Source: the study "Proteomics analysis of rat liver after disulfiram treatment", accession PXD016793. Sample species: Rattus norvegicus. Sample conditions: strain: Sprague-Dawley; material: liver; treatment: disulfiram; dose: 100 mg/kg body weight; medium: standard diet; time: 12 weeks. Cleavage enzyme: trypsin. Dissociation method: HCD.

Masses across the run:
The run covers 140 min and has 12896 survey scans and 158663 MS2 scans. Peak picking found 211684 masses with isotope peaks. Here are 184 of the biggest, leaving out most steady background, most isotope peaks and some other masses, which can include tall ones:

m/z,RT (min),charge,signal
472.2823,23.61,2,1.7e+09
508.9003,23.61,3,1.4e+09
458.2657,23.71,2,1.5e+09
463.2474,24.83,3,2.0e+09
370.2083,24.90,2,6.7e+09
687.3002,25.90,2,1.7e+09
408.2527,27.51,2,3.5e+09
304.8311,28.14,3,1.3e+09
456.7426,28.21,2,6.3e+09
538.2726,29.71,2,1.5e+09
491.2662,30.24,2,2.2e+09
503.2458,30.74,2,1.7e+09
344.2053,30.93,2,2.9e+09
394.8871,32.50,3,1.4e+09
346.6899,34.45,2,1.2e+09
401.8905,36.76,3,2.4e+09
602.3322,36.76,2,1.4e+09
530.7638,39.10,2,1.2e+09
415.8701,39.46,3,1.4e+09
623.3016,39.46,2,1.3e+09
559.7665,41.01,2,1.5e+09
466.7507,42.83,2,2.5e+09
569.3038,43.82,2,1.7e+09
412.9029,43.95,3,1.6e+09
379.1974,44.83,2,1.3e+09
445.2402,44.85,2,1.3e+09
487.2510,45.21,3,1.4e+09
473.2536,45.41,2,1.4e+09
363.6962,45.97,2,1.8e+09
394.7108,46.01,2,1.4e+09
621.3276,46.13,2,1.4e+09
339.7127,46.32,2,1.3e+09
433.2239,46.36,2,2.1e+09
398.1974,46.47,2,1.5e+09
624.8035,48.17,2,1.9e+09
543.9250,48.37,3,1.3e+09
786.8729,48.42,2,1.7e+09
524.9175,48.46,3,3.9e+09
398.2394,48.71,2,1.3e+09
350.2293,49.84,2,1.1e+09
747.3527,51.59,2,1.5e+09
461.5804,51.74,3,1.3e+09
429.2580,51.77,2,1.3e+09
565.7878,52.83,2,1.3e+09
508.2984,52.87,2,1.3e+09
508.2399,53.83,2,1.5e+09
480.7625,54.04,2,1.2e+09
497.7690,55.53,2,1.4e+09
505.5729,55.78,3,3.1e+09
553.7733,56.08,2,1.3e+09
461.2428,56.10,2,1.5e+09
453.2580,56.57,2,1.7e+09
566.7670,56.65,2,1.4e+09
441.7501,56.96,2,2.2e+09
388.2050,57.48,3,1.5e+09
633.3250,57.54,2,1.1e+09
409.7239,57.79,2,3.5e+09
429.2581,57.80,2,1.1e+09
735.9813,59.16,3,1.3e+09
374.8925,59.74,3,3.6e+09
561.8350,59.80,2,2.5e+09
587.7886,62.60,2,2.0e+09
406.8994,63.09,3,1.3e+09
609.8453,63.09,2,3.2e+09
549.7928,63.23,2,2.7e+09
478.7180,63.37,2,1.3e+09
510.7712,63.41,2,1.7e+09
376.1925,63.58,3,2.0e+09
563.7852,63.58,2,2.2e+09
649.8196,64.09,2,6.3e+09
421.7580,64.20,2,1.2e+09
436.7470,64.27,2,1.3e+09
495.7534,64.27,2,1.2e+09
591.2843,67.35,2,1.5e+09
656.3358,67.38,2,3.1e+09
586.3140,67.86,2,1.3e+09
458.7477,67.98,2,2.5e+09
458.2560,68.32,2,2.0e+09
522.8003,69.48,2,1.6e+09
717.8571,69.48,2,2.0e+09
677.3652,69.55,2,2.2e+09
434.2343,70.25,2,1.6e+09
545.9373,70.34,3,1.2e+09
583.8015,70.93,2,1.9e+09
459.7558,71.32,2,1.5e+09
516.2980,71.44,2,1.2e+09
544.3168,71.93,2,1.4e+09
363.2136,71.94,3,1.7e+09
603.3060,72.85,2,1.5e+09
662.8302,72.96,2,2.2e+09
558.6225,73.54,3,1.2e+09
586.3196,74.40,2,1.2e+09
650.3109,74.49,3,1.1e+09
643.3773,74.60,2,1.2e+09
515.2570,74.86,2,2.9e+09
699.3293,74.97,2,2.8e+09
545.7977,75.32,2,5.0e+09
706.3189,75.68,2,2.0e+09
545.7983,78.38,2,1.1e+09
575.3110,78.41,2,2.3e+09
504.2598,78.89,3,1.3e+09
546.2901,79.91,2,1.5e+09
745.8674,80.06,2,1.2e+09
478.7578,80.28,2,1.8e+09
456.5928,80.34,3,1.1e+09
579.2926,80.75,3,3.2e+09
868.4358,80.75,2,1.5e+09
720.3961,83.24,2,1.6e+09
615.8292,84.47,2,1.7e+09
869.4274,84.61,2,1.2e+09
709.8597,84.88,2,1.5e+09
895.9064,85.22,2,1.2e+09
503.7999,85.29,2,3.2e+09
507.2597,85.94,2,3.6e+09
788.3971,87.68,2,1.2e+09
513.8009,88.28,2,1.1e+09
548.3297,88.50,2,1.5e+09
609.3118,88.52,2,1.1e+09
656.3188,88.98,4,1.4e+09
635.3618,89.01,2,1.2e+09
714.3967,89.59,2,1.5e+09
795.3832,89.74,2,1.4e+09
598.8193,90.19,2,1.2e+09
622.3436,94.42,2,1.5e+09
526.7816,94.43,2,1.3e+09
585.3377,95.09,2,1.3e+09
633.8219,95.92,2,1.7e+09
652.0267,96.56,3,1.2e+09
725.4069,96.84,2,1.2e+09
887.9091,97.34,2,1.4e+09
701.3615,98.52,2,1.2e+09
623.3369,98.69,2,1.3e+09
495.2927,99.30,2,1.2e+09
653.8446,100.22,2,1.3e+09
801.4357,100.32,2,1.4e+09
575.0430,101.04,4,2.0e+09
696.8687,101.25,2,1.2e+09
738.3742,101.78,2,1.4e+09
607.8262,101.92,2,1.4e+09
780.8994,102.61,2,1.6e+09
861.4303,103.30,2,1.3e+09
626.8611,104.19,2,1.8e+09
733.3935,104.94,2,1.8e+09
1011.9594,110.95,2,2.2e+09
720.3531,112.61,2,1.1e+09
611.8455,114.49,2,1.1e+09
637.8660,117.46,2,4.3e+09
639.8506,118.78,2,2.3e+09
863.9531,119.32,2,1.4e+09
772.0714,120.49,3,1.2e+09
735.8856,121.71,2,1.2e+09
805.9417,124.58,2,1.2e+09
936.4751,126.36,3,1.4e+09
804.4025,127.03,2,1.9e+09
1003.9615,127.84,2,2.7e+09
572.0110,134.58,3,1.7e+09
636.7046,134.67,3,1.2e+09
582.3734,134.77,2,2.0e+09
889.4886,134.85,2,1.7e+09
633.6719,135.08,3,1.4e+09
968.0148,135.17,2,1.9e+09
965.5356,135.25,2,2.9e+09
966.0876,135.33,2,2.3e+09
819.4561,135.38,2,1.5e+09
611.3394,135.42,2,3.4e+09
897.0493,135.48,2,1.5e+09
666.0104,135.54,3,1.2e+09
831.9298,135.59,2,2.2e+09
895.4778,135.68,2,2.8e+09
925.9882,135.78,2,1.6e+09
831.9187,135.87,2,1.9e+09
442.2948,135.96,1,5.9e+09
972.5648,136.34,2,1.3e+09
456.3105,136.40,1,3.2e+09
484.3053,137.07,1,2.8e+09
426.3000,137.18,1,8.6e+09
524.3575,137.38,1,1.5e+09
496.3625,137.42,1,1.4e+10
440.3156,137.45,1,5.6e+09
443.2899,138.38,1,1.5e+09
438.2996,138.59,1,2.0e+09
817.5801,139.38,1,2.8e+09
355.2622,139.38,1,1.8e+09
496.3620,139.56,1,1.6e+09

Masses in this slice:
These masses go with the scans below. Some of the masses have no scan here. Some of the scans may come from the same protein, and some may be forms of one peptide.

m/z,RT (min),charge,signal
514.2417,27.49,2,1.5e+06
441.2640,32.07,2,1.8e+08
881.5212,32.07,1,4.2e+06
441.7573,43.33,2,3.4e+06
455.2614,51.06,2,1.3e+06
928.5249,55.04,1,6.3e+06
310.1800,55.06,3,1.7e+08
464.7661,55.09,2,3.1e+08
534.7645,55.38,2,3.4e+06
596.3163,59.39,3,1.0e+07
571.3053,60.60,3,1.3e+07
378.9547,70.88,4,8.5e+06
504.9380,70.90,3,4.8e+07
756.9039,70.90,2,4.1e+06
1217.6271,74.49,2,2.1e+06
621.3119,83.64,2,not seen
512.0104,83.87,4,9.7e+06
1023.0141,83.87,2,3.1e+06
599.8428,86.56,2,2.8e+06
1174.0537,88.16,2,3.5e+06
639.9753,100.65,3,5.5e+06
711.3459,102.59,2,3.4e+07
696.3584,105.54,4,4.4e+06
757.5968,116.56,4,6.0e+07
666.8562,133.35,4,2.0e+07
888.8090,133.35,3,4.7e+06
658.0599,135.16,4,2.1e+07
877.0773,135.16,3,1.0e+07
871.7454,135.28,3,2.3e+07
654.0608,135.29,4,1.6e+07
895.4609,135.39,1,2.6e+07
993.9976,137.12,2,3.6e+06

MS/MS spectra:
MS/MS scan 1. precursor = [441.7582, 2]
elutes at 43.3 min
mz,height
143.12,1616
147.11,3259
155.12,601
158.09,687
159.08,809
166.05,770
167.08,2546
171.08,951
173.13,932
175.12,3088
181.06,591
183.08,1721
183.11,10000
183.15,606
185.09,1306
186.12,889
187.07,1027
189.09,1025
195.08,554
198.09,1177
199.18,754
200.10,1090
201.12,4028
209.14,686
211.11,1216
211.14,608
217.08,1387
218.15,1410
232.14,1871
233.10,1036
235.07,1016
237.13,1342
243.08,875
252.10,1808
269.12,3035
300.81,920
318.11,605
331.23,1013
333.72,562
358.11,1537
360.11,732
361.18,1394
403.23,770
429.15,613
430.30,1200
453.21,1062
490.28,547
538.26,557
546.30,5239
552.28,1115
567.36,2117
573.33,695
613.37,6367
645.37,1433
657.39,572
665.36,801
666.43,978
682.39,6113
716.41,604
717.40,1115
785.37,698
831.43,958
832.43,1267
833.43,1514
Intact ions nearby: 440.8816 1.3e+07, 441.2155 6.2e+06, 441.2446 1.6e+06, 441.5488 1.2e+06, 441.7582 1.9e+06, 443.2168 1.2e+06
Peak labels: y1 at 147.11, y2 at 218.15, y3 at 331.23, y4 at 430.30, y5 at 567.36, y6 at 666.43, y6(2+) at 333.72, b2 at 217.08, b4 at 453.21, b5 at 552.28, b6 at 665.36, y2-17 at 201.12, a2 at 189.09
Call: N[Deamidated]TVHVLAK (confidence 95%)
Source protein: Uricase (Uox, P09118)

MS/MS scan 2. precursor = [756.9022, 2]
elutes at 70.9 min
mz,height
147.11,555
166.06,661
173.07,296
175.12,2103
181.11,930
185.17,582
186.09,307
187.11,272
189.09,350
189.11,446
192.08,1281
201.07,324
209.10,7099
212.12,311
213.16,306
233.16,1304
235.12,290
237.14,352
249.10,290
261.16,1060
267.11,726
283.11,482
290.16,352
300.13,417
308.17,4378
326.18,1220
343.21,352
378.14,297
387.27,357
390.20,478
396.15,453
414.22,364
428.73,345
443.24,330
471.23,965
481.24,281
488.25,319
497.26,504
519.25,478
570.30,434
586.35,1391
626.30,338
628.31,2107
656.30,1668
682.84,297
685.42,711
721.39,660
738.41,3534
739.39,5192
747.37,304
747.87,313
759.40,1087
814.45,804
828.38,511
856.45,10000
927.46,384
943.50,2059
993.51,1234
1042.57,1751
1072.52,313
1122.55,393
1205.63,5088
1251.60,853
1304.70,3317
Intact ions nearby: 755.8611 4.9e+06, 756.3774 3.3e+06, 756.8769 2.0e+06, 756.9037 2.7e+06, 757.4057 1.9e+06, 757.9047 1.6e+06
Peak labels: y1 at 175.12, y4 at 586.35, y5 at 685.42, y6 at 814.45, y7 at 943.50, y8 at 1042.57, y9 at 1205.63, y10 at 1304.70, y11(2+) at 721.39, b2 at 209.10, b3 at 308.17, b4 at 471.23, b5 at 570.30, b7 at 828.38, b8 at 927.46, b3-18 at 290.16, a2 at 181.11, a4 at 443.24, int HV at 237.14
Call: AHVYVEEVPWKR (confidence 99%)
Source protein: Uricase (Uox, P09118)
Another precursor seems to contribute: FLEEHPGGEEVLR (2+, m/z 756.38): b2 at 261.16, y3 at 387.27, b3 at 390.20, b4 at 519.25, b5 at 656.30, y7 at 759.40, y8 at 856.45, y9 at 993.51, y10 at 1122.55, y11 at 1251.60

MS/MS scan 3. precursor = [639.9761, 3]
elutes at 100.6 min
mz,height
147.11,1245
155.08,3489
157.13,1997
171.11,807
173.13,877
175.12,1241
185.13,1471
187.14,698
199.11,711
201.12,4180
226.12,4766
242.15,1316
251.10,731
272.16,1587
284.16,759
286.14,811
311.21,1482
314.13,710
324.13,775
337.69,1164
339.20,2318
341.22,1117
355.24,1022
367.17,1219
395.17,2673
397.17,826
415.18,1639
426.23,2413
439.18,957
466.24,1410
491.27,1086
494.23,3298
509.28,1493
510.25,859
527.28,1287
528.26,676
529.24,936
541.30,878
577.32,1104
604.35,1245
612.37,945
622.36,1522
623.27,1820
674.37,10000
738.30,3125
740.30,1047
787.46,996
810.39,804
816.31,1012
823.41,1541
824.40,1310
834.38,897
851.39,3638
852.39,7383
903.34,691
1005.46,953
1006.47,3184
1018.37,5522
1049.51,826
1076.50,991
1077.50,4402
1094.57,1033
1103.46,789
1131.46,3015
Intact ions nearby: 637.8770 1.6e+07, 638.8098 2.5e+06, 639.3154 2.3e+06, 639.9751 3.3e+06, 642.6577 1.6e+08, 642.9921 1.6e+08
Peak labels: y1 at 147.11, y5 at 577.32, y6 at 674.37, y6(2+) at 337.69, y7 at 787.46, b4 at 529.24, b8 at 903.34, b9 at 1018.37, b10 at 1131.46, a2 at 251.10, a10 at 1103.46, int PTD at 314.13, int PTDT at 415.18, int PTDTI at 528.26
Call: DYLHGDN[Deamidated]SDIIPTDTIK (confidence 95%)
Source protein: Uricase (Uox, P09118)

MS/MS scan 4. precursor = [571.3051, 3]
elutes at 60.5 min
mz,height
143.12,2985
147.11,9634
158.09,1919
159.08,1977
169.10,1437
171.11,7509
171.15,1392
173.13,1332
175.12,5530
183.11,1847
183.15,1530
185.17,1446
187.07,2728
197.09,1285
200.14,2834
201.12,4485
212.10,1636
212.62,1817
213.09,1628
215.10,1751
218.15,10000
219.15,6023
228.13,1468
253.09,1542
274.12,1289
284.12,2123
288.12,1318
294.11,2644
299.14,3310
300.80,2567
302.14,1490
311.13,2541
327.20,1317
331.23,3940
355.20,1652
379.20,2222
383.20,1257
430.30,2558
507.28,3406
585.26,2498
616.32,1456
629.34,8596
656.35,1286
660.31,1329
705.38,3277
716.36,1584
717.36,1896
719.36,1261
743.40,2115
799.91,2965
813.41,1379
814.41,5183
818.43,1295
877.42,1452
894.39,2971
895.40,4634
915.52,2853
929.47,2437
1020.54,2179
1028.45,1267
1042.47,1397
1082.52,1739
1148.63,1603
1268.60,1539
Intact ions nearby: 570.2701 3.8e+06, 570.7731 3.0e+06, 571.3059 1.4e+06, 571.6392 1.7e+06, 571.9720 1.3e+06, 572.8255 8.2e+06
Peak labels: y1 at 147.11, y2 at 218.15, y3 at 331.23, y4 at 430.30, y9 at 1020.54, y10 at 1148.63, y11(2+) at 656.35, y14(2+) at 799.91, b2 at 171.11, b10(2+) at 585.26, y2-18 at 200.14, y2-17 at 201.12, b4-18 at 383.20, a2 at 143.12, int NIV at 327.20
Call: LGETYKD[Dehydrated]HENIVIAK (confidence 65%); else LGETYKDHE[Dehydrated]NIVIAK (confidence 20%)
Too few site-determining ions to place the modification firmly.
Source protein: Protein disulfide-isomerase (P4hb, P04785)

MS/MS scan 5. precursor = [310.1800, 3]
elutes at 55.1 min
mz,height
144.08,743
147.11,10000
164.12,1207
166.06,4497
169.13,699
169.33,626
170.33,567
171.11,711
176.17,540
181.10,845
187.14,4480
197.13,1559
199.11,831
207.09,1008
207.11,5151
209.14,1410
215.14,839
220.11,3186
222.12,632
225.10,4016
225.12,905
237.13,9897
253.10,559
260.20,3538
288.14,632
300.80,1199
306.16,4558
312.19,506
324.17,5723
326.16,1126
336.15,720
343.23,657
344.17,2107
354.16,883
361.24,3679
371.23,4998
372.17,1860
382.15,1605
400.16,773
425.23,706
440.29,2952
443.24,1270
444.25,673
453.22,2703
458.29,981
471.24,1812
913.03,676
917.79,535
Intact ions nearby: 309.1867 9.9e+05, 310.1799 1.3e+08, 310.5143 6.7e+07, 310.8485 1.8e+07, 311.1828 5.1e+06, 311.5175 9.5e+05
Peak labels: y1 at 147.11, y2 at 260.20, y3 at 361.24, y4 at 458.29, b2 at 237.13, b3 at 324.17, b4 at 471.24, y3-18 at 343.23, y4-18 at 440.29, b3-18 at 306.16, b4-18 at 453.22, a2 at 209.14, a4 at 443.24, int PT-28 at 171.11, int PT-18 at 181.10, int TL-28 at 187.14, int TL-18 at 197.13, int PT at 199.11, int TL at 215.14, int HS at 225.10, int PTL at 312.19, int HSF-18 at 354.16, int HSF at 372.17
Call: VHSFPTLK (confidence 99%)
Source protein: Protein disulfide-isomerase (P4hb, P04785)

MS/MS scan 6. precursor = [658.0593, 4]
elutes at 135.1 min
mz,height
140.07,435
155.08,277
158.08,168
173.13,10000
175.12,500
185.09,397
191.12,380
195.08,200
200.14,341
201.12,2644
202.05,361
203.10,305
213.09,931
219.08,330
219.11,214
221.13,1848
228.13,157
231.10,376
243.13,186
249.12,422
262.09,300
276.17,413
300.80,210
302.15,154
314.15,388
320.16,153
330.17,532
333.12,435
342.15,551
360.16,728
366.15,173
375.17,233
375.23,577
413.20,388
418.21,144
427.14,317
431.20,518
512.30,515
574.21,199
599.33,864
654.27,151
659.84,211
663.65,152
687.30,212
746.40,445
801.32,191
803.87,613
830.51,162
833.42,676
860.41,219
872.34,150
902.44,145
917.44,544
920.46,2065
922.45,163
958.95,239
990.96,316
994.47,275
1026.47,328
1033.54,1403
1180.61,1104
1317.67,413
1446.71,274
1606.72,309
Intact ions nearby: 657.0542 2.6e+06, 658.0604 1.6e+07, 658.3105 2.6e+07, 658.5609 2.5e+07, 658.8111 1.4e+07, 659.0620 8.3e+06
Peak labels: y1 at 175.12, y2 at 276.17, y3 at 375.23, y4 at 512.30, y5 at 599.33, y6 at 746.40, y7 at 833.42, y8 at 920.46, y9 at 1033.54, y10 at 1180.61, y11 at 1317.67, y12 at 1446.71, y13(2+) at 803.87, y14(2+) at 860.41, y15(2+) at 917.44, y16(2+) at 990.96, y17(2+) at 1026.47, b2 at 201.12, b3 at 330.17, y8-18 at 902.44, y16-64(2+) at 958.95, y17-64(2+) at 994.47, b4-18 at 413.20, a2 at 173.13, int FA-28 at 191.12, int NI-28 at 200.14, int ET-28 at 203.10, int ET-18 at 213.09, int AM[Oxidation] at 219.08, int FA at 219.11, int TF-28 at 221.13, int NI at 228.13, int ET at 231.10, int IE at 243.13, int TF at 249.12, int M[Oxidation]N at 262.09, int TFA-18 at 302.15, int TFA at 320.16, int AM[Oxidation]N at 333.12, int FAM[Oxidation] at 366.15, int M[Oxidation]NI at 375.17, int C[Carbamidomethyl]EH at 427.14, int C[Carbamidomethyl]EHF at 574.21
Call: SIETFAM[Oxidation]NIC[Carbamidomethyl]EHFLSSFSHVTR (confidence 99%)
Source protein: Uricase (Uox, P09118)

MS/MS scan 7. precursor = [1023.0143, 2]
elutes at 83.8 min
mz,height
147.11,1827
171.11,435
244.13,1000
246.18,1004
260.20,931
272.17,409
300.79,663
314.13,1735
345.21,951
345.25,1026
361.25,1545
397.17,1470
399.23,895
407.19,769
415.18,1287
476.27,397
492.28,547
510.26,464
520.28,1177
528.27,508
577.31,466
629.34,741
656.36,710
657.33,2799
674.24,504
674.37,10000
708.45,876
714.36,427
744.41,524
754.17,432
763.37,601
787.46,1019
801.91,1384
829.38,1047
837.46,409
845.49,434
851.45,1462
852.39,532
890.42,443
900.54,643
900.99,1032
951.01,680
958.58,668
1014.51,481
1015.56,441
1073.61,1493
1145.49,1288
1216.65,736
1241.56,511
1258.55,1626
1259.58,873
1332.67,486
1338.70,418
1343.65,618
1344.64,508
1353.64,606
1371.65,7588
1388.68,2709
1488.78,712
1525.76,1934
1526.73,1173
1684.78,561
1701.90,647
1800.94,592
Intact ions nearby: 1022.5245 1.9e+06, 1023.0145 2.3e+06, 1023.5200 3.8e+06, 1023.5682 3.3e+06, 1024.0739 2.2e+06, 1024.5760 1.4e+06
Compared with scan 3, this peptide measures about 127.11 Da heavier. Shared peaks include that scan's y1, y5, y6 and y7. Shifted by that mass: that scan's b9 to 1145.49 (b10 here), b10 to 1258.55 (b11 here).
Peak labels: y1 at 147.11, y2 at 260.20, y3 at 361.25, y4 at 476.27, y5 at 577.31, y6 at 674.37, y7 at 787.46, y8 at 900.54, y9 at 1015.56, y11 at 1216.65, y13 at 1388.68, y14 at 1525.76, y14(2+) at 763.37, b2 at 244.13, b3 at 407.19, b4 at 520.28, b5 at 657.33, b6 at 714.36, b7 at 829.38, b10 at 1145.49, b11 at 1258.55, b12 at 1371.65, b15 at 1684.78, y6-18 at 656.36, b11-17 at 1241.56, b12-18 at 1353.64, a4 at 492.28, a5 at 629.34, a12 at 1343.65, parent-17(2+) at 1014.51, int PTD at 314.13, int PTDT at 415.18, int PTDTI at 528.27
Call: KDYLHGDNSDIIPTDTIK (confidence 99%)
Source protein: Uricase (Uox, P09118)
Another precursor seems to contribute: LERPVIHIDQTGENVVVK (2+, m/z 1023.57): y2 at 246.18, y3 at 345.25, b3 at 399.23, b8 at 958.58, b9 at 1073.61, y12 at 1338.70, b13 at 1488.78, b15 at 1701.90

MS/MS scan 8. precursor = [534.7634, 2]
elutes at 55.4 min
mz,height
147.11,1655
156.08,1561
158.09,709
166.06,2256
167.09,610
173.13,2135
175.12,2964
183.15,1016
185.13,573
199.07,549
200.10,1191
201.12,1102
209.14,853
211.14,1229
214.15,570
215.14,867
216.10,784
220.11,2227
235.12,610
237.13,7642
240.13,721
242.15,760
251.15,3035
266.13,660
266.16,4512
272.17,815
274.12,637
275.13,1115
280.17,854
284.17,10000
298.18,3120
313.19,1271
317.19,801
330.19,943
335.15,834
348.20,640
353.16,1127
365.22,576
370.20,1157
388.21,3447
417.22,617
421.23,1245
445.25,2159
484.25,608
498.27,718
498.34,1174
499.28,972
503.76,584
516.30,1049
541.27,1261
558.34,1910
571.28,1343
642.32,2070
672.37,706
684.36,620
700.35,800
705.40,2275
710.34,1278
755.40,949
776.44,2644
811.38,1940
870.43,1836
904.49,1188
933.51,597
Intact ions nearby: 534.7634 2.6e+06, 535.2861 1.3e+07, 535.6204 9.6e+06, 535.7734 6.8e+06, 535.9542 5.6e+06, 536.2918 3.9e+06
Peak labels: y1 at 147.11, y3 at 365.22, y6 at 710.34, y7 at 811.38, y2-17 at 201.12, b3-18 at 240.13
Call: GSLTSEEFAK (confidence 75%)
Source protein: Vacuolar protein-sorting-associated protein 36 (Vps36, P0C0A2), if the peptide is right
Another precursor seems to contribute: TNHPLHQAFLQAAR (3+, m/z 535.29): y1 at 175.12, b2 at 216.10, y3 at 317.19, b3 at 353.16, y4 at 445.25, y5 at 558.34, b6 at 700.35, y6 at 705.40, y7 at 776.44

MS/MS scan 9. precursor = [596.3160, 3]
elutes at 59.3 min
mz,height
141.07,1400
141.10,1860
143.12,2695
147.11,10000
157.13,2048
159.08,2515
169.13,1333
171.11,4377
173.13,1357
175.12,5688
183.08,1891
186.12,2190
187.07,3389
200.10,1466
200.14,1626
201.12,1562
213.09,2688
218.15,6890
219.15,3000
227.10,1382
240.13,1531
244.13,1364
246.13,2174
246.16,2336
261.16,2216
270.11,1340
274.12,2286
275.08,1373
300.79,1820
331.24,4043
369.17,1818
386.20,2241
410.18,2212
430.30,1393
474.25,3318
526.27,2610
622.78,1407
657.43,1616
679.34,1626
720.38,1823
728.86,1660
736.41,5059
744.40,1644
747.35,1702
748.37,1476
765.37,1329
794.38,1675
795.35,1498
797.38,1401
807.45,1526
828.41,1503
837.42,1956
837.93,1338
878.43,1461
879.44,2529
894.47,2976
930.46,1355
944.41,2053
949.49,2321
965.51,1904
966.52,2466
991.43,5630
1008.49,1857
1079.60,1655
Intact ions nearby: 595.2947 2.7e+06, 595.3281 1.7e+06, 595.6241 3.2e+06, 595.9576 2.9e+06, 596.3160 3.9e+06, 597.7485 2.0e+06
Peak labels: y1 at 147.11, y2 at 218.15, y3 at 331.24, y4 at 430.30, y6 at 657.43, y12(2+) at 744.40, b2 at 171.11, b10(2+) at 622.78, b12(2+) at 728.86, y2-18 at 200.14, y2-17 at 201.12, a2 at 143.12
Call: LGETYKDH[Carbamidomethyl]ENIVIAK (confidence 40%); else LGETYK[Carbamidomethyl]DHENIVIAK (confidence 25%)
Too few site-determining ions to place the modification firmly.
Source protein: Protein disulfide-isomerase (P4hb, P04785), if the peptide is right

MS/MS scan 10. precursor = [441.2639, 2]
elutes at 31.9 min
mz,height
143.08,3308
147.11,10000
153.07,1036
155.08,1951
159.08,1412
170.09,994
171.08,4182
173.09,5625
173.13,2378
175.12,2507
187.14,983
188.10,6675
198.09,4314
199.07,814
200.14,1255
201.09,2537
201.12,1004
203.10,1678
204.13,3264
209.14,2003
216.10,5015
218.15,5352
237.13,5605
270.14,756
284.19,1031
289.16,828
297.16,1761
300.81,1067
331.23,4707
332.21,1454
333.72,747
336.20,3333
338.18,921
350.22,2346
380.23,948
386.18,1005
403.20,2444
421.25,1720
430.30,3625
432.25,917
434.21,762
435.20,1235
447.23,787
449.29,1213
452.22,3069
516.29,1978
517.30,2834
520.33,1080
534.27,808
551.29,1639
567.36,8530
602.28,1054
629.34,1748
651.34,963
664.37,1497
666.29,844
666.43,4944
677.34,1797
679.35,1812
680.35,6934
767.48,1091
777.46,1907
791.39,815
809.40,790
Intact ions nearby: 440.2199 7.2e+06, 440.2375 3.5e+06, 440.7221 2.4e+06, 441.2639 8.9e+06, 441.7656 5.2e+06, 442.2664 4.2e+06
Compared with scan 1, this peptide measures about 0.99 Da lighter. Recurring here: scan 1's y1, y2, y3, y4, y5, y6 and y6(2+). Shifted by that mass: that scan's b2 to 216.10, b4 to 452.22, b5 to 551.29, b6 to 664.37.
Peak labels: y1 at 147.11, y2 at 218.15, y3 at 331.23, y4 at 430.30, y5 at 567.36, y6 at 666.43, y6(2+) at 333.72, y7 at 767.48, b2 at 216.10, b4 at 452.22, b5 at 551.29, b6 at 664.37, y2-18 at 200.14, y2-17 at 201.12, b2-18 at 198.09, b2-17 at 199.07, b3-18 at 297.16, b4-18 at 434.21, b4-17 at 435.20, b5-17 at 534.27, a2 at 188.10, int VH-28 at 209.14, int VH at 237.13, int VHV at 336.20, int TVH at 338.18, int HVL at 350.22, int HVLA at 421.25, int VHVL at 449.29
Call: NTVHVLAK (confidence 99%)
Source protein: Uricase (Uox, P09118)

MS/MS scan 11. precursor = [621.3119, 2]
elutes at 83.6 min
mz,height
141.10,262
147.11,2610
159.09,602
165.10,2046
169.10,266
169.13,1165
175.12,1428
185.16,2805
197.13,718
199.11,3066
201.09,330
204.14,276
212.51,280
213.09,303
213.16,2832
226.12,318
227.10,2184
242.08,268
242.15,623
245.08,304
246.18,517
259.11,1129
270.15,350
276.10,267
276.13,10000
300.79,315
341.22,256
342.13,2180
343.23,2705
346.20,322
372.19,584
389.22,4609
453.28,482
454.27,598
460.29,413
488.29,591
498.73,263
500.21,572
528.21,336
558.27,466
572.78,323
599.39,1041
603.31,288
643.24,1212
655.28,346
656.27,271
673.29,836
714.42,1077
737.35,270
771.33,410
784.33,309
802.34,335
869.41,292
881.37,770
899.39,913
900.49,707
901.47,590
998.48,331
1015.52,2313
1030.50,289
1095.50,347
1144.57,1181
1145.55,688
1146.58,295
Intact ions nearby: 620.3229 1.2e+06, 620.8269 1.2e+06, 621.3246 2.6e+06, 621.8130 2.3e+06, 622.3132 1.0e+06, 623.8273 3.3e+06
Peak labels: y1 at 147.11, y2 at 246.18, y3 at 343.23, y5 at 599.39, y6 at 714.42, y7 at 900.49, y8 at 1015.52, y9 at 1144.57, y9(2+) at 572.78, b2 at 227.10, b3 at 342.13, b4 at 528.21, b5 at 643.24, b6 at 771.33, b7 at 899.39, b8(2+) at 498.73, b9 at 1095.50, y4-18 at 453.28, y4-17 at 454.27, a2 at 199.11, a4 at 500.21, int DKQ at 372.19, int WDKQ at 558.27, imm W at 159.09
Call: PEDWDKQPVK (confidence 99%)
Source protein: Protein disulfide-isomerase (P4hb, P04785)

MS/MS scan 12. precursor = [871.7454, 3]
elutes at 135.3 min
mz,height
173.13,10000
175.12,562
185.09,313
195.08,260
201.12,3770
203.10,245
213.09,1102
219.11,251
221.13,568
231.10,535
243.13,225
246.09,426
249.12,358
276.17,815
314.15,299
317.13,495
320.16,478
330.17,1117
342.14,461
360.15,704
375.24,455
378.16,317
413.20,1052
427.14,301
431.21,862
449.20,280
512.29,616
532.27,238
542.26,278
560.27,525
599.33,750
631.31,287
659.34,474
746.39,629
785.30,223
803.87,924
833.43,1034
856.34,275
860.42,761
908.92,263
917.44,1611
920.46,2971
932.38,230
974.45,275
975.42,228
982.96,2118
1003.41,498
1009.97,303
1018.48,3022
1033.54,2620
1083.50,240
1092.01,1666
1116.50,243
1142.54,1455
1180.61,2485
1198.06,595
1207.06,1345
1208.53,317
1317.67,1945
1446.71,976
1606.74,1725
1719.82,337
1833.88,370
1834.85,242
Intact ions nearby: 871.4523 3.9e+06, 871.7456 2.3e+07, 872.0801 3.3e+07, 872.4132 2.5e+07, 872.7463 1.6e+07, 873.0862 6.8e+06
Compared with scan 6, this peptide measures about 15.99 Da lighter. Shared peaks include scan 6's y8, y9, y10, y11, y12, y13(2+), y14(2+) and y15(2+). Shifted by that mass, divided by the ion's charge: scan 6's y16(2+) to 982.96, y17(2+) to 1018.48.
Peak labels: y1 at 175.12, y2 at 276.17, y3 at 375.24, y4 at 512.29, y5 at 599.33, y6 at 746.39, y7 at 833.43, y8 at 920.46, y9 at 1033.54, y10 at 1180.61, y11 at 1317.67, y11(2+) at 659.34, y12 at 1446.71, y13 at 1606.74, y13(2+) at 803.87, y14 at 1719.82, y14(2+) at 860.42, y15 at 1833.88, y15(2+) at 917.44, y16(2+) at 982.96, y17(2+) at 1018.48, y18(2+) at 1092.01, y19(2+) at 1142.54, y20(2+) at 1207.06, b2 at 201.12, b3 at 330.17, y15-17(2+) at 908.92, y16-17(2+) at 974.45, y17-17(2+) at 1009.97, y18-17(2+) at 1083.50, y20-18(2+) at 1198.06, b4-18 at 413.20, b5-18 at 560.27, b6-18 at 631.31, a2 at 173.13, int ET-28 at 203.10, int ET-18 at 213.09, int FA at 219.11, int TF-28 at 221.13, int ET at 231.10, int IE at 243.13, int MN at 246.09, int TF at 249.12, int AMN at 317.13, int TFA at 320.16, int ETF-18 at 360.15, int ETF at 378.16, int C[Carbamidomethyl]EH at 427.14, int ETFA at 449.20
Call: SIETFAMNIC[Carbamidomethyl]EHFLSSFSHVTR (confidence 99%)
Source protein: Uricase (Uox, P09118)

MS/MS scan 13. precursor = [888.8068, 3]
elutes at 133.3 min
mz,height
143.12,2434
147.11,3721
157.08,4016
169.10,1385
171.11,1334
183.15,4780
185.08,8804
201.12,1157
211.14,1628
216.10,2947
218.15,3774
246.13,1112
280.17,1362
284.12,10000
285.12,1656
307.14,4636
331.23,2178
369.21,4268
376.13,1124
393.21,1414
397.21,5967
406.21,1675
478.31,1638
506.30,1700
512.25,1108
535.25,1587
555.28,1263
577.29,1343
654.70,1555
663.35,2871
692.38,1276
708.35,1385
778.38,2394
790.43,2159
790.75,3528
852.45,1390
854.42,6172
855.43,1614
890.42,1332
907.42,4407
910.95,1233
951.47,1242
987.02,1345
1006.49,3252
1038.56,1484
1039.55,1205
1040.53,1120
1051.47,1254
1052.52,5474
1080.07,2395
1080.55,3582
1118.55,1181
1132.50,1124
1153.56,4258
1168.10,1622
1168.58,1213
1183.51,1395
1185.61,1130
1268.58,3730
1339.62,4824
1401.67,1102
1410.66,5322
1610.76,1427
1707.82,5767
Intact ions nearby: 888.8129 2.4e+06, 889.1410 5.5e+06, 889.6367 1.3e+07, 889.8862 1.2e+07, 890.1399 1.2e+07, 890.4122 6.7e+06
Peak labels: y1 at 147.11, y2 at 218.15, y3 at 331.23, y9 at 1038.56, y17(2+) at 987.02, y18(2+) at 1080.07, y20(3+) at 790.43, b4 at 393.21, b5 at 506.30, b6 at 692.38, y2-17 at 201.12, b18-18(2+) at 1052.52, y20(3+) iso1 at 790.75
Call: [Gln->pyro-Glu]-QLAPIWDKLGETYKDHENIVIAK (confidence 90%)
Source protein: Protein disulfide-isomerase (P4hb, P04785)

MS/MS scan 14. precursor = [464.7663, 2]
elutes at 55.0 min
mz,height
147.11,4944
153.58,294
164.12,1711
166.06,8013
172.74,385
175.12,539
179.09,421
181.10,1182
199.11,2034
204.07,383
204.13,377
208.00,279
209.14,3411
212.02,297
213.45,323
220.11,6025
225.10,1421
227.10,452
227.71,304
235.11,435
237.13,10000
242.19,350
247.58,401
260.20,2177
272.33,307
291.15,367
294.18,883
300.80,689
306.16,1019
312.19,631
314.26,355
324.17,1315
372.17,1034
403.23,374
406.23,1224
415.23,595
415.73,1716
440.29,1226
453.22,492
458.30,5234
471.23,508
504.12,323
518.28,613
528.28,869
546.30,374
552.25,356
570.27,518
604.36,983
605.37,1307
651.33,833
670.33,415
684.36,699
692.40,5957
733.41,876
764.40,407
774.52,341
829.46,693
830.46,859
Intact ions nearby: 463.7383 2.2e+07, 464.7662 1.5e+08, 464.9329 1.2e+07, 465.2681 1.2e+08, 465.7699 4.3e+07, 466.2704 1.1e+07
Same neutral mass as scan 5, in a different charge state and at about the same time. The peaks in common include that scan's b2, b3, b4, y1, y2 and y4.
Peak labels: y1 at 147.11, y2 at 260.20, y4 at 458.30, y5 at 605.37, y6 at 692.40, y7 at 829.46, y7(2+) at 415.23, b2 at 237.13, b3 at 324.17, b4 at 471.23, y2-18 at 242.19, y4-18 at 440.29, y5-18(2+) at 294.18, y7-18(2+) at 406.23, b3-18 at 306.16, b4-18 at 453.22, b6-18 at 651.33, a2 at 209.14, int PT-18 at 181.10, int PT at 199.11, int HS at 225.10, int SF at 235.11, int PTL at 312.19, int HSF at 372.17
Call: VHSFPTLK (confidence 99%)
Source protein: Protein disulfide-isomerase (P4hb, P04785)

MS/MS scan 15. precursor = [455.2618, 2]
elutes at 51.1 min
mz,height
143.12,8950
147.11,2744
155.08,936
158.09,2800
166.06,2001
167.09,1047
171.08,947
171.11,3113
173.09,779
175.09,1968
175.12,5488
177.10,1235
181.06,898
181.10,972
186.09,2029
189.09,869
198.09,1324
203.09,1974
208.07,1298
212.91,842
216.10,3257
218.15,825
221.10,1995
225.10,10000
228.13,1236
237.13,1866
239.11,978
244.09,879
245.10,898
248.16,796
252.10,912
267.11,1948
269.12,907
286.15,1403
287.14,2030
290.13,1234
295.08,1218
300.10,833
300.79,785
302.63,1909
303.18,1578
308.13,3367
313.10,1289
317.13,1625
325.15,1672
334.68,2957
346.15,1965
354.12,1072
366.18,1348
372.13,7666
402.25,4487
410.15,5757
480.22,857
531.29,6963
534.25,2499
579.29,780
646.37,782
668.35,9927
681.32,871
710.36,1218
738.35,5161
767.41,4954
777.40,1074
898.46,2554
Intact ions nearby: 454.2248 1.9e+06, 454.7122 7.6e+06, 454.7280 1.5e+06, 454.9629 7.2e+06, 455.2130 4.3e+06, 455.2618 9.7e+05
Peak labels: none made
Call: not identified

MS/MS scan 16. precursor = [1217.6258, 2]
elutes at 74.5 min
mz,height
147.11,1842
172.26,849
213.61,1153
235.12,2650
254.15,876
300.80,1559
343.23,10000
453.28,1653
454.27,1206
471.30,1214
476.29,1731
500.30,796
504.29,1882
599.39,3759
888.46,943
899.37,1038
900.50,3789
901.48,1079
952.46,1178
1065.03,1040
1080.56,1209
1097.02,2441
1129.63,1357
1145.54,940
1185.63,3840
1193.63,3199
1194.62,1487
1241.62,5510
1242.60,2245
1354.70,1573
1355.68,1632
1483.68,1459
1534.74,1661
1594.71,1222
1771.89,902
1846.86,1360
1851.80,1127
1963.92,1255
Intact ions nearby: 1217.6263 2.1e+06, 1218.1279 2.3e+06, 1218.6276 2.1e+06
Against scan 11, the neutral mass is about 1192.63 Da heavier. Shared peaks include that scan's y1, y3, y5 and y7. Moved by the same mass: that scan's b3 to 1534.74 (b13 here), b6 to 1963.92 (b16 here).
Peak labels: y1 at 147.11, y3 at 343.23, y4 at 471.30, y5 at 599.39, y7 at 900.50, y10 at 1241.62, y11 at 1354.70, y18(2+) at 1097.02, b4 at 476.29, b9 at 1080.56, b10 at 1193.63, b13 at 1534.74, b16 at 1963.92, y4-17 at 454.27, y18-64(2+) at 1065.03, b10-64 at 1129.63, parent-64(2+) at 1185.63, int PH at 235.12
Call: IKPHLM[Oxidation]SQELPEDWDKQPVK (confidence 90%)
Source protein: Protein disulfide-isomerase (P4hb, P04785)

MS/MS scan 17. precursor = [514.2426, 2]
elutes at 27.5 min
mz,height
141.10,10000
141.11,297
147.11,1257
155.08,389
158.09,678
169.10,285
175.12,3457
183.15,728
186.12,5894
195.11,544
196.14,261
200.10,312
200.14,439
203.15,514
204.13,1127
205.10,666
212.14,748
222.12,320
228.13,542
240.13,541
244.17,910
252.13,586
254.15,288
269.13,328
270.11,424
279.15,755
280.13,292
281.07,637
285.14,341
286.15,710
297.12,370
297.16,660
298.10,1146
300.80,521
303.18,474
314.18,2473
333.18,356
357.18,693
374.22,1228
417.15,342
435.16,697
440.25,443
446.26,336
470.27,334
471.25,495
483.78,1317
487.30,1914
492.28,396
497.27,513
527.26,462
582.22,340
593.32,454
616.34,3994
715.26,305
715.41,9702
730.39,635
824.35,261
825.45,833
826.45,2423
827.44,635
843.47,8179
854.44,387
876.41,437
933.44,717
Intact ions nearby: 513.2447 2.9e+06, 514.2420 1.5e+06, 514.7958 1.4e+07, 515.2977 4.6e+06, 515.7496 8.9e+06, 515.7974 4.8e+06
Peak labels: y1 at 147.11, y2 at 204.13, y3 at 333.18, y4 at 446.26, y5 at 593.32, y6 at 730.39, b2 at 298.10, b3 at 435.16, b4 at 582.22, b6 at 824.35, y2-18 at 186.12, y6-17(2+) at 357.18, b3-18 at 417.15, a2 at 270.11
Call: C[Carbamidomethyl]HHFLEGK (confidence 85%)
Source protein: Protein disulfide-isomerase (P4hb, P04785)

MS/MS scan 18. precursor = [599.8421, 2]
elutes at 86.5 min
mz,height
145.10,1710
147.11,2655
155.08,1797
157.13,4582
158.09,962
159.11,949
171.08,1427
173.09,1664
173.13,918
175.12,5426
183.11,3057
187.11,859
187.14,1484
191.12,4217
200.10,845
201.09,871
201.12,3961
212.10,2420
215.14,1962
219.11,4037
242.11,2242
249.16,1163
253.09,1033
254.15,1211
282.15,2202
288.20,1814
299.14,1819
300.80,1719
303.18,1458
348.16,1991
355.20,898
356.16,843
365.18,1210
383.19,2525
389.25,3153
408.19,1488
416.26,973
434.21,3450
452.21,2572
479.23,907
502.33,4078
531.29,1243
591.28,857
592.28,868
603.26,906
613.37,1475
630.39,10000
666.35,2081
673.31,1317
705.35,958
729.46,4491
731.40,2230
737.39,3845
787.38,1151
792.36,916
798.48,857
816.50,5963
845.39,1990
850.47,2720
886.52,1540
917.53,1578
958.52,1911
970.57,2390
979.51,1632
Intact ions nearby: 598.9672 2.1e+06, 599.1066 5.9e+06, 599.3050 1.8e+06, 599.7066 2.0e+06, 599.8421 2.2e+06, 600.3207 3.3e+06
Peak labels: y1 at 175.12, y2 at 288.20, y3 at 389.25, y4 at 502.33, y5 at 630.39, y6 at 729.46, y7 at 816.50, b3 at 282.15, b4 at 383.19, y1-17 at 158.09, y5-17 at 613.37, y7-18 at 798.48, y9-18 at 970.57, b4-18 at 365.18, b5-18 at 452.21, a2 at 183.11, a3 at 254.15, a4 at 355.20
Call: E[Dehydrated]VATSVQLTLR (confidence 50%); else EVAT[Dehydrated]SVQLTLR (confidence 25%)
Too few site-determining ions to place the modification firmly.
Source protein: Uricase (Uox, P09118), if the peptide is right

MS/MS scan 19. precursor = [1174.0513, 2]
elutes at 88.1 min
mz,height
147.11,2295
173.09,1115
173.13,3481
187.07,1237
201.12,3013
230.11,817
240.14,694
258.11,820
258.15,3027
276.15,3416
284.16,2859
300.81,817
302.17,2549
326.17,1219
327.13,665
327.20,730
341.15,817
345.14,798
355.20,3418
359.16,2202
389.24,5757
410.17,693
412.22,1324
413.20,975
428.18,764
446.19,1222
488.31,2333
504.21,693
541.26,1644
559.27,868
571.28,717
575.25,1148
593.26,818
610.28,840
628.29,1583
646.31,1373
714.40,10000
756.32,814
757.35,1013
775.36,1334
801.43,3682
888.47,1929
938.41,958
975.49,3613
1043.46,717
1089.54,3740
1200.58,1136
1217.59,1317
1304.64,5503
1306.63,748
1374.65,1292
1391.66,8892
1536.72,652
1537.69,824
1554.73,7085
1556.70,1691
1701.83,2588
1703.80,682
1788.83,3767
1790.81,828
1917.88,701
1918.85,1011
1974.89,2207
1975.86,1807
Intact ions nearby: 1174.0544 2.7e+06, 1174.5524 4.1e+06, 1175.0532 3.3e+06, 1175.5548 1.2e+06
Peak labels: y1 at 147.11, y2 at 276.15, y3 at 389.24, y4 at 488.31, y6 at 714.40, y7 at 801.43, y8 at 888.47, y9 at 975.49, y10 at 1089.54, y11 at 1217.59, y12 at 1304.64, y13 at 1391.66, y14 at 1554.73, y15 at 1701.83, y16 at 1788.83, y17 at 1917.88, y18 at 1974.89, b2 at 201.12, b3 at 302.17, b6 at 559.27, b7 at 646.31, b10 at 1043.46, y2-18 at 258.15, y11-17 at 1200.58, y13-17 at 1374.65, y14-18 at 1536.72, y14-17 at 1537.69, b3-18 at 284.16, b4-18 at 355.20, b5-18 at 412.22, b6-18 at 541.26, b7-18 at 628.29, b8-18 at 775.36, b9-18 at 938.41, a2 at 173.13, int TA at 173.09, int GE at 187.07, int TAG at 230.11, int PEV at 326.17, int AGES at 345.14, int TAGE at 359.16, int SPEV at 413.20
Call: SITAGESFYSSQNSSSPEVIEK (confidence 75%)

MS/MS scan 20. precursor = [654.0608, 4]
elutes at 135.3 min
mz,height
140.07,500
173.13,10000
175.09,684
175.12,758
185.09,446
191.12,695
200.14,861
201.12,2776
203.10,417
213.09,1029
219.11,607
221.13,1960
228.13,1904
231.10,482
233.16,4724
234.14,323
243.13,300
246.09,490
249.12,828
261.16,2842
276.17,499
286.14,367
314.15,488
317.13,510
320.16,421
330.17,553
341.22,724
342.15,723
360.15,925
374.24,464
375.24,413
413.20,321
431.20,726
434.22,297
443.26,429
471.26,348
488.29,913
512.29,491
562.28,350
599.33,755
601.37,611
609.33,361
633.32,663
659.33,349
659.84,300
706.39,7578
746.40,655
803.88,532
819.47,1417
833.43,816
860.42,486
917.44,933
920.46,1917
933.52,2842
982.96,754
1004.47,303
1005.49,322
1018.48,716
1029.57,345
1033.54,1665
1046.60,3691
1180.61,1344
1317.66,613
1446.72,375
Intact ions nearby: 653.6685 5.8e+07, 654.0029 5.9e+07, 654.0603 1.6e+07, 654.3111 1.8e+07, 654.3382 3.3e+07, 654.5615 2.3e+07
Same neutral mass as scan 12, in a different charge state and at about the same time. The peaks in common include scan 12's y11, y11(2+), y12, y13(2+), y14(2+), y15(2+), y16(2+) and y17(2+).
Peak labels: y1 at 175.12, y2 at 276.17, y3 at 375.24, y4 at 512.29, y5 at 599.33, y6 at 746.40, y7 at 833.43, y8 at 920.46, y9 at 1033.54, y10 at 1180.61, y11 at 1317.66, y11(2+) at 659.33, y12 at 1446.72, y13(2+) at 803.88, y14(2+) at 860.42, y15(2+) at 917.44, y16(2+) at 982.96, y17(2+) at 1018.48, b2 at 201.12, b3 at 330.17, b4-18 at 413.20, a2 at 173.13, int AMN at 317.13, int TFA at 320.16
Call: SIETFAMNIC[Carbamidomethyl]EHFLSSFSHVTR (confidence 99%)
Source protein: Uricase (Uox, P09118)
Another precursor seems to contribute: VADVLEQSLEELAQAESK (3+, m/z 653.67): y2 at 234.14, b3 at 286.14, y4 at 434.22, y5 at 562.28, y6 at 633.32

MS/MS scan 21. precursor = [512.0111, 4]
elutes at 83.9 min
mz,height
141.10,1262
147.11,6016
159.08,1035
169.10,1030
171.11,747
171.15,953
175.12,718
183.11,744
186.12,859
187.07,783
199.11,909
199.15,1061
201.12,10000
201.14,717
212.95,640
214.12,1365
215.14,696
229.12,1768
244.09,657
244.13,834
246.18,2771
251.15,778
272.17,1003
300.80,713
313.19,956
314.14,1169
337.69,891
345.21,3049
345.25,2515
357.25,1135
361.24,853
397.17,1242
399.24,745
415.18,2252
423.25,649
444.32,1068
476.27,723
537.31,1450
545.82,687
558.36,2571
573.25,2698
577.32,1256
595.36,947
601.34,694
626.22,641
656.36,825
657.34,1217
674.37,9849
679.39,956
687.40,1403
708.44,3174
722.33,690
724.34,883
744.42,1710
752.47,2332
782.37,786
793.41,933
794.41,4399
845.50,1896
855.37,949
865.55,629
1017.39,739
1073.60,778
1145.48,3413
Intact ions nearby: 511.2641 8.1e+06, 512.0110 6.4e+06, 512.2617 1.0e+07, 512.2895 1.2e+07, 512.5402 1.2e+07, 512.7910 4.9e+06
Same neutral mass as scan 7, in a different charge state and at about the same time. Shared peaks include that scan's b2, b5, b10, y1, y3, y4, y5 and y6.
Peak labels: y1 at 147.11, y3 at 361.24, y4 at 476.27, y5 at 577.32, y6 at 674.37, y6(2+) at 337.69, b2 at 244.13, b5 at 657.34, b10 at 1145.48, b10(2+) at 573.25, y6-18 at 656.36, int PTD at 314.14, int PTDT at 415.18
Call: KDYLHGDNSDIIPTDTIK (confidence 90%)
Source protein: Uricase (Uox, P09118)
Another precursor seems to contribute: LERPVIHIDQTGENVVVK (4+, m/z 512.29): y2 at 246.18, b3 at 399.24, y4 at 444.32, y5 at 558.36, b5 at 595.36, y6 at 687.40, b6 at 708.44, y7 at 744.42, b7 at 845.50, b9 at 1073.60

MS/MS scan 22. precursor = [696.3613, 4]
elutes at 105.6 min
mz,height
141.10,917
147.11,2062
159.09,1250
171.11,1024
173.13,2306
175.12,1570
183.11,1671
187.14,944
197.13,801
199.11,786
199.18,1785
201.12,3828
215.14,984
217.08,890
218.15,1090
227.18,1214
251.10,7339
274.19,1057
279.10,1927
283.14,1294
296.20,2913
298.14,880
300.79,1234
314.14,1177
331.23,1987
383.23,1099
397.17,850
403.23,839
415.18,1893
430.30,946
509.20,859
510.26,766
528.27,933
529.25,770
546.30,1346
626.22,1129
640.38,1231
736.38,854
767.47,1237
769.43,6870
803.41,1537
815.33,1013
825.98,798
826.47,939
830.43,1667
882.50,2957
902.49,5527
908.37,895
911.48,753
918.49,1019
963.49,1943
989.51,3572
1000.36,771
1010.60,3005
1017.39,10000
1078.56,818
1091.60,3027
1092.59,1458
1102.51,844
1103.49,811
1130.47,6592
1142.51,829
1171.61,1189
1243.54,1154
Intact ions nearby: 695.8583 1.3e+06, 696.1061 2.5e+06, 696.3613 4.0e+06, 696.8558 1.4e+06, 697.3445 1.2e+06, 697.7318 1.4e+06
Peak labels: y1 at 147.11, y2 at 218.15, y3 at 331.23, y4 at 430.30, y7 at 767.47, y8 at 882.50, y9 at 1010.60, y14(2+) at 769.43, y15(2+) at 825.98, b2 at 279.10, b4 at 529.25, b7 at 815.33, b9 at 1017.39, b9(2+) at 509.20, b10 at 1130.47, b11 at 1243.54, y2-17 at 201.12, b9-17 at 1000.36, a2 at 251.10, int PT-28 at 171.11, int TI-28 at 187.14, int TI-18 at 197.13, int PT at 199.11, int II-28 at 199.18, int TI at 215.14, int TD at 217.08, int II at 227.18, int PTDT at 415.18, int PTDTI at 528.27, y15(2+) iso1 at 826.47
Call: DYLHGDNSDIIPTDTIKN[Deamidated]TVHVLAK as its M+2 isotope (confidence 90%)
Source protein: Uricase (Uox, P09118)

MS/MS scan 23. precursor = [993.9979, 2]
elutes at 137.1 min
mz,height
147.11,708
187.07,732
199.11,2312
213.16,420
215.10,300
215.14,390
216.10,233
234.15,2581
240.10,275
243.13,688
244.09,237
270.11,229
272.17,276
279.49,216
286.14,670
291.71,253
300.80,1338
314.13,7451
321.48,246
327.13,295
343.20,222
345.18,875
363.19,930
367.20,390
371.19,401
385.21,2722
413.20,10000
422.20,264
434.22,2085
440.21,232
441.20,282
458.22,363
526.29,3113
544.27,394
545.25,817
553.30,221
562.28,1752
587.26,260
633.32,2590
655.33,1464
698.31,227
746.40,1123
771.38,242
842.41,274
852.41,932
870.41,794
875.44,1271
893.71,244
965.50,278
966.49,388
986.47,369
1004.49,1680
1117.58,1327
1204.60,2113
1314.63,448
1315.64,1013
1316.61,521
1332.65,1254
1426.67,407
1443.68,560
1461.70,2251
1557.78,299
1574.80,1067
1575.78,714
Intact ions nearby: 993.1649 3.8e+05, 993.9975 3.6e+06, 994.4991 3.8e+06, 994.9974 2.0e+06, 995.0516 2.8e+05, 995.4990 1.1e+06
Peak labels: none made
Call: no reliable match

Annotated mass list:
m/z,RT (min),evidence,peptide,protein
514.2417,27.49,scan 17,C[Carbamidomethyl]HHFLEGK,P4hb
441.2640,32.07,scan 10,NTVHVLAK,Uox
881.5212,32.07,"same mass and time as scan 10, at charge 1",NTVHVLAK,Uox
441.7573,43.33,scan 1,N[Deamidated]TVHVLAK,Uox
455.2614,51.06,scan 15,unlabelled,-
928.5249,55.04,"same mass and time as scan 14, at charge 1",VHSFPTLK,P4hb
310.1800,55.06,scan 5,VHSFPTLK,P4hb
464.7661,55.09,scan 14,VHSFPTLK,P4hb
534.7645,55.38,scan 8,GSLTSEEFAK (uncertain),"Vps36, if the peptide is right"
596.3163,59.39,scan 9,LGETYKDH[Carbamidomethyl]ENIVIAK (only a guess),"P4hb, if the peptide is right"
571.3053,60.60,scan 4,LGETYKD[Dehydrated]HENIVIAK (site uncertain),P4hb
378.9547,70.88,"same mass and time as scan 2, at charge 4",AHVYVEEVPWKR,Uox
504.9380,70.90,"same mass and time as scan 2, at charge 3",AHVYVEEVPWKR,Uox
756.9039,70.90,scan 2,AHVYVEEVPWKR,Uox
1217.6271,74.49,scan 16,IKPHLM[Oxidation]SQELPEDWDKQPVK,P4hb
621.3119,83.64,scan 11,PEDWDKQPVK,P4hb
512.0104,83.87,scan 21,KDYLHGDNSDIIPTDTIK,Uox
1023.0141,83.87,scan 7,KDYLHGDNSDIIPTDTIK,Uox
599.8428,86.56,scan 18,E[Dehydrated]VATSVQLTLR (uncertain),"Uox, if the peptide is right"
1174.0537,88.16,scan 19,SITAGESFYSSQNSSSPEVIEK (uncertain),-
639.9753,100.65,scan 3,DYLHGDN[Deamidated]SDIIPTDTIK,Uox
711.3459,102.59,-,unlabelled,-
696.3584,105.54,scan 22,DYLHGDNSDIIPTDTIKN[Deamidated]TVHVLAK as its M+2 isotope,Uox
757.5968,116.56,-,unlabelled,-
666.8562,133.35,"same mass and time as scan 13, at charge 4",[Gln->pyro-Glu]-QLAPIWDKLGETYKDHENIVIAK,P4hb
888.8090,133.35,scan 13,[Gln->pyro-Glu]-QLAPIWDKLGETYKDHENIVIAK,P4hb
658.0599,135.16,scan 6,SIETFAM[Oxidation]NIC[Carbamidomethyl]EHFLSSFSHVTR,Uox
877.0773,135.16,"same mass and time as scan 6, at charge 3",SIETFAM[Oxidation]NIC[Carbamidomethyl]EHFLSSFSHVTR,Uox
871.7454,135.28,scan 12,SIETFAMNIC[Carbamidomethyl]EHFLSSFSHVTR,Uox
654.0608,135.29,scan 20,SIETFAMNIC[Carbamidomethyl]EHFLSSFSHVTR,Uox
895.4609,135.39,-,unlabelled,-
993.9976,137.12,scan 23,unlabelled,-

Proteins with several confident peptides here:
- Scans 1, 2, 3, 6, 7, 10, 12, 20, 21 and 22: 6 peptides of Uricase (Uox, P09118). These scans cover residues 55-80 and 86-119 of its 303 residues. Scan 18 may belong here too.
- Scans 4, 5, 11, 13, 14, 16 and 17: 6 peptides of Protein disulfide-isomerase (P4hb, P04785). These scans cover residues 345-372, 404-426 and 439-446 of its 509 residues. Scan 9 may belong here too.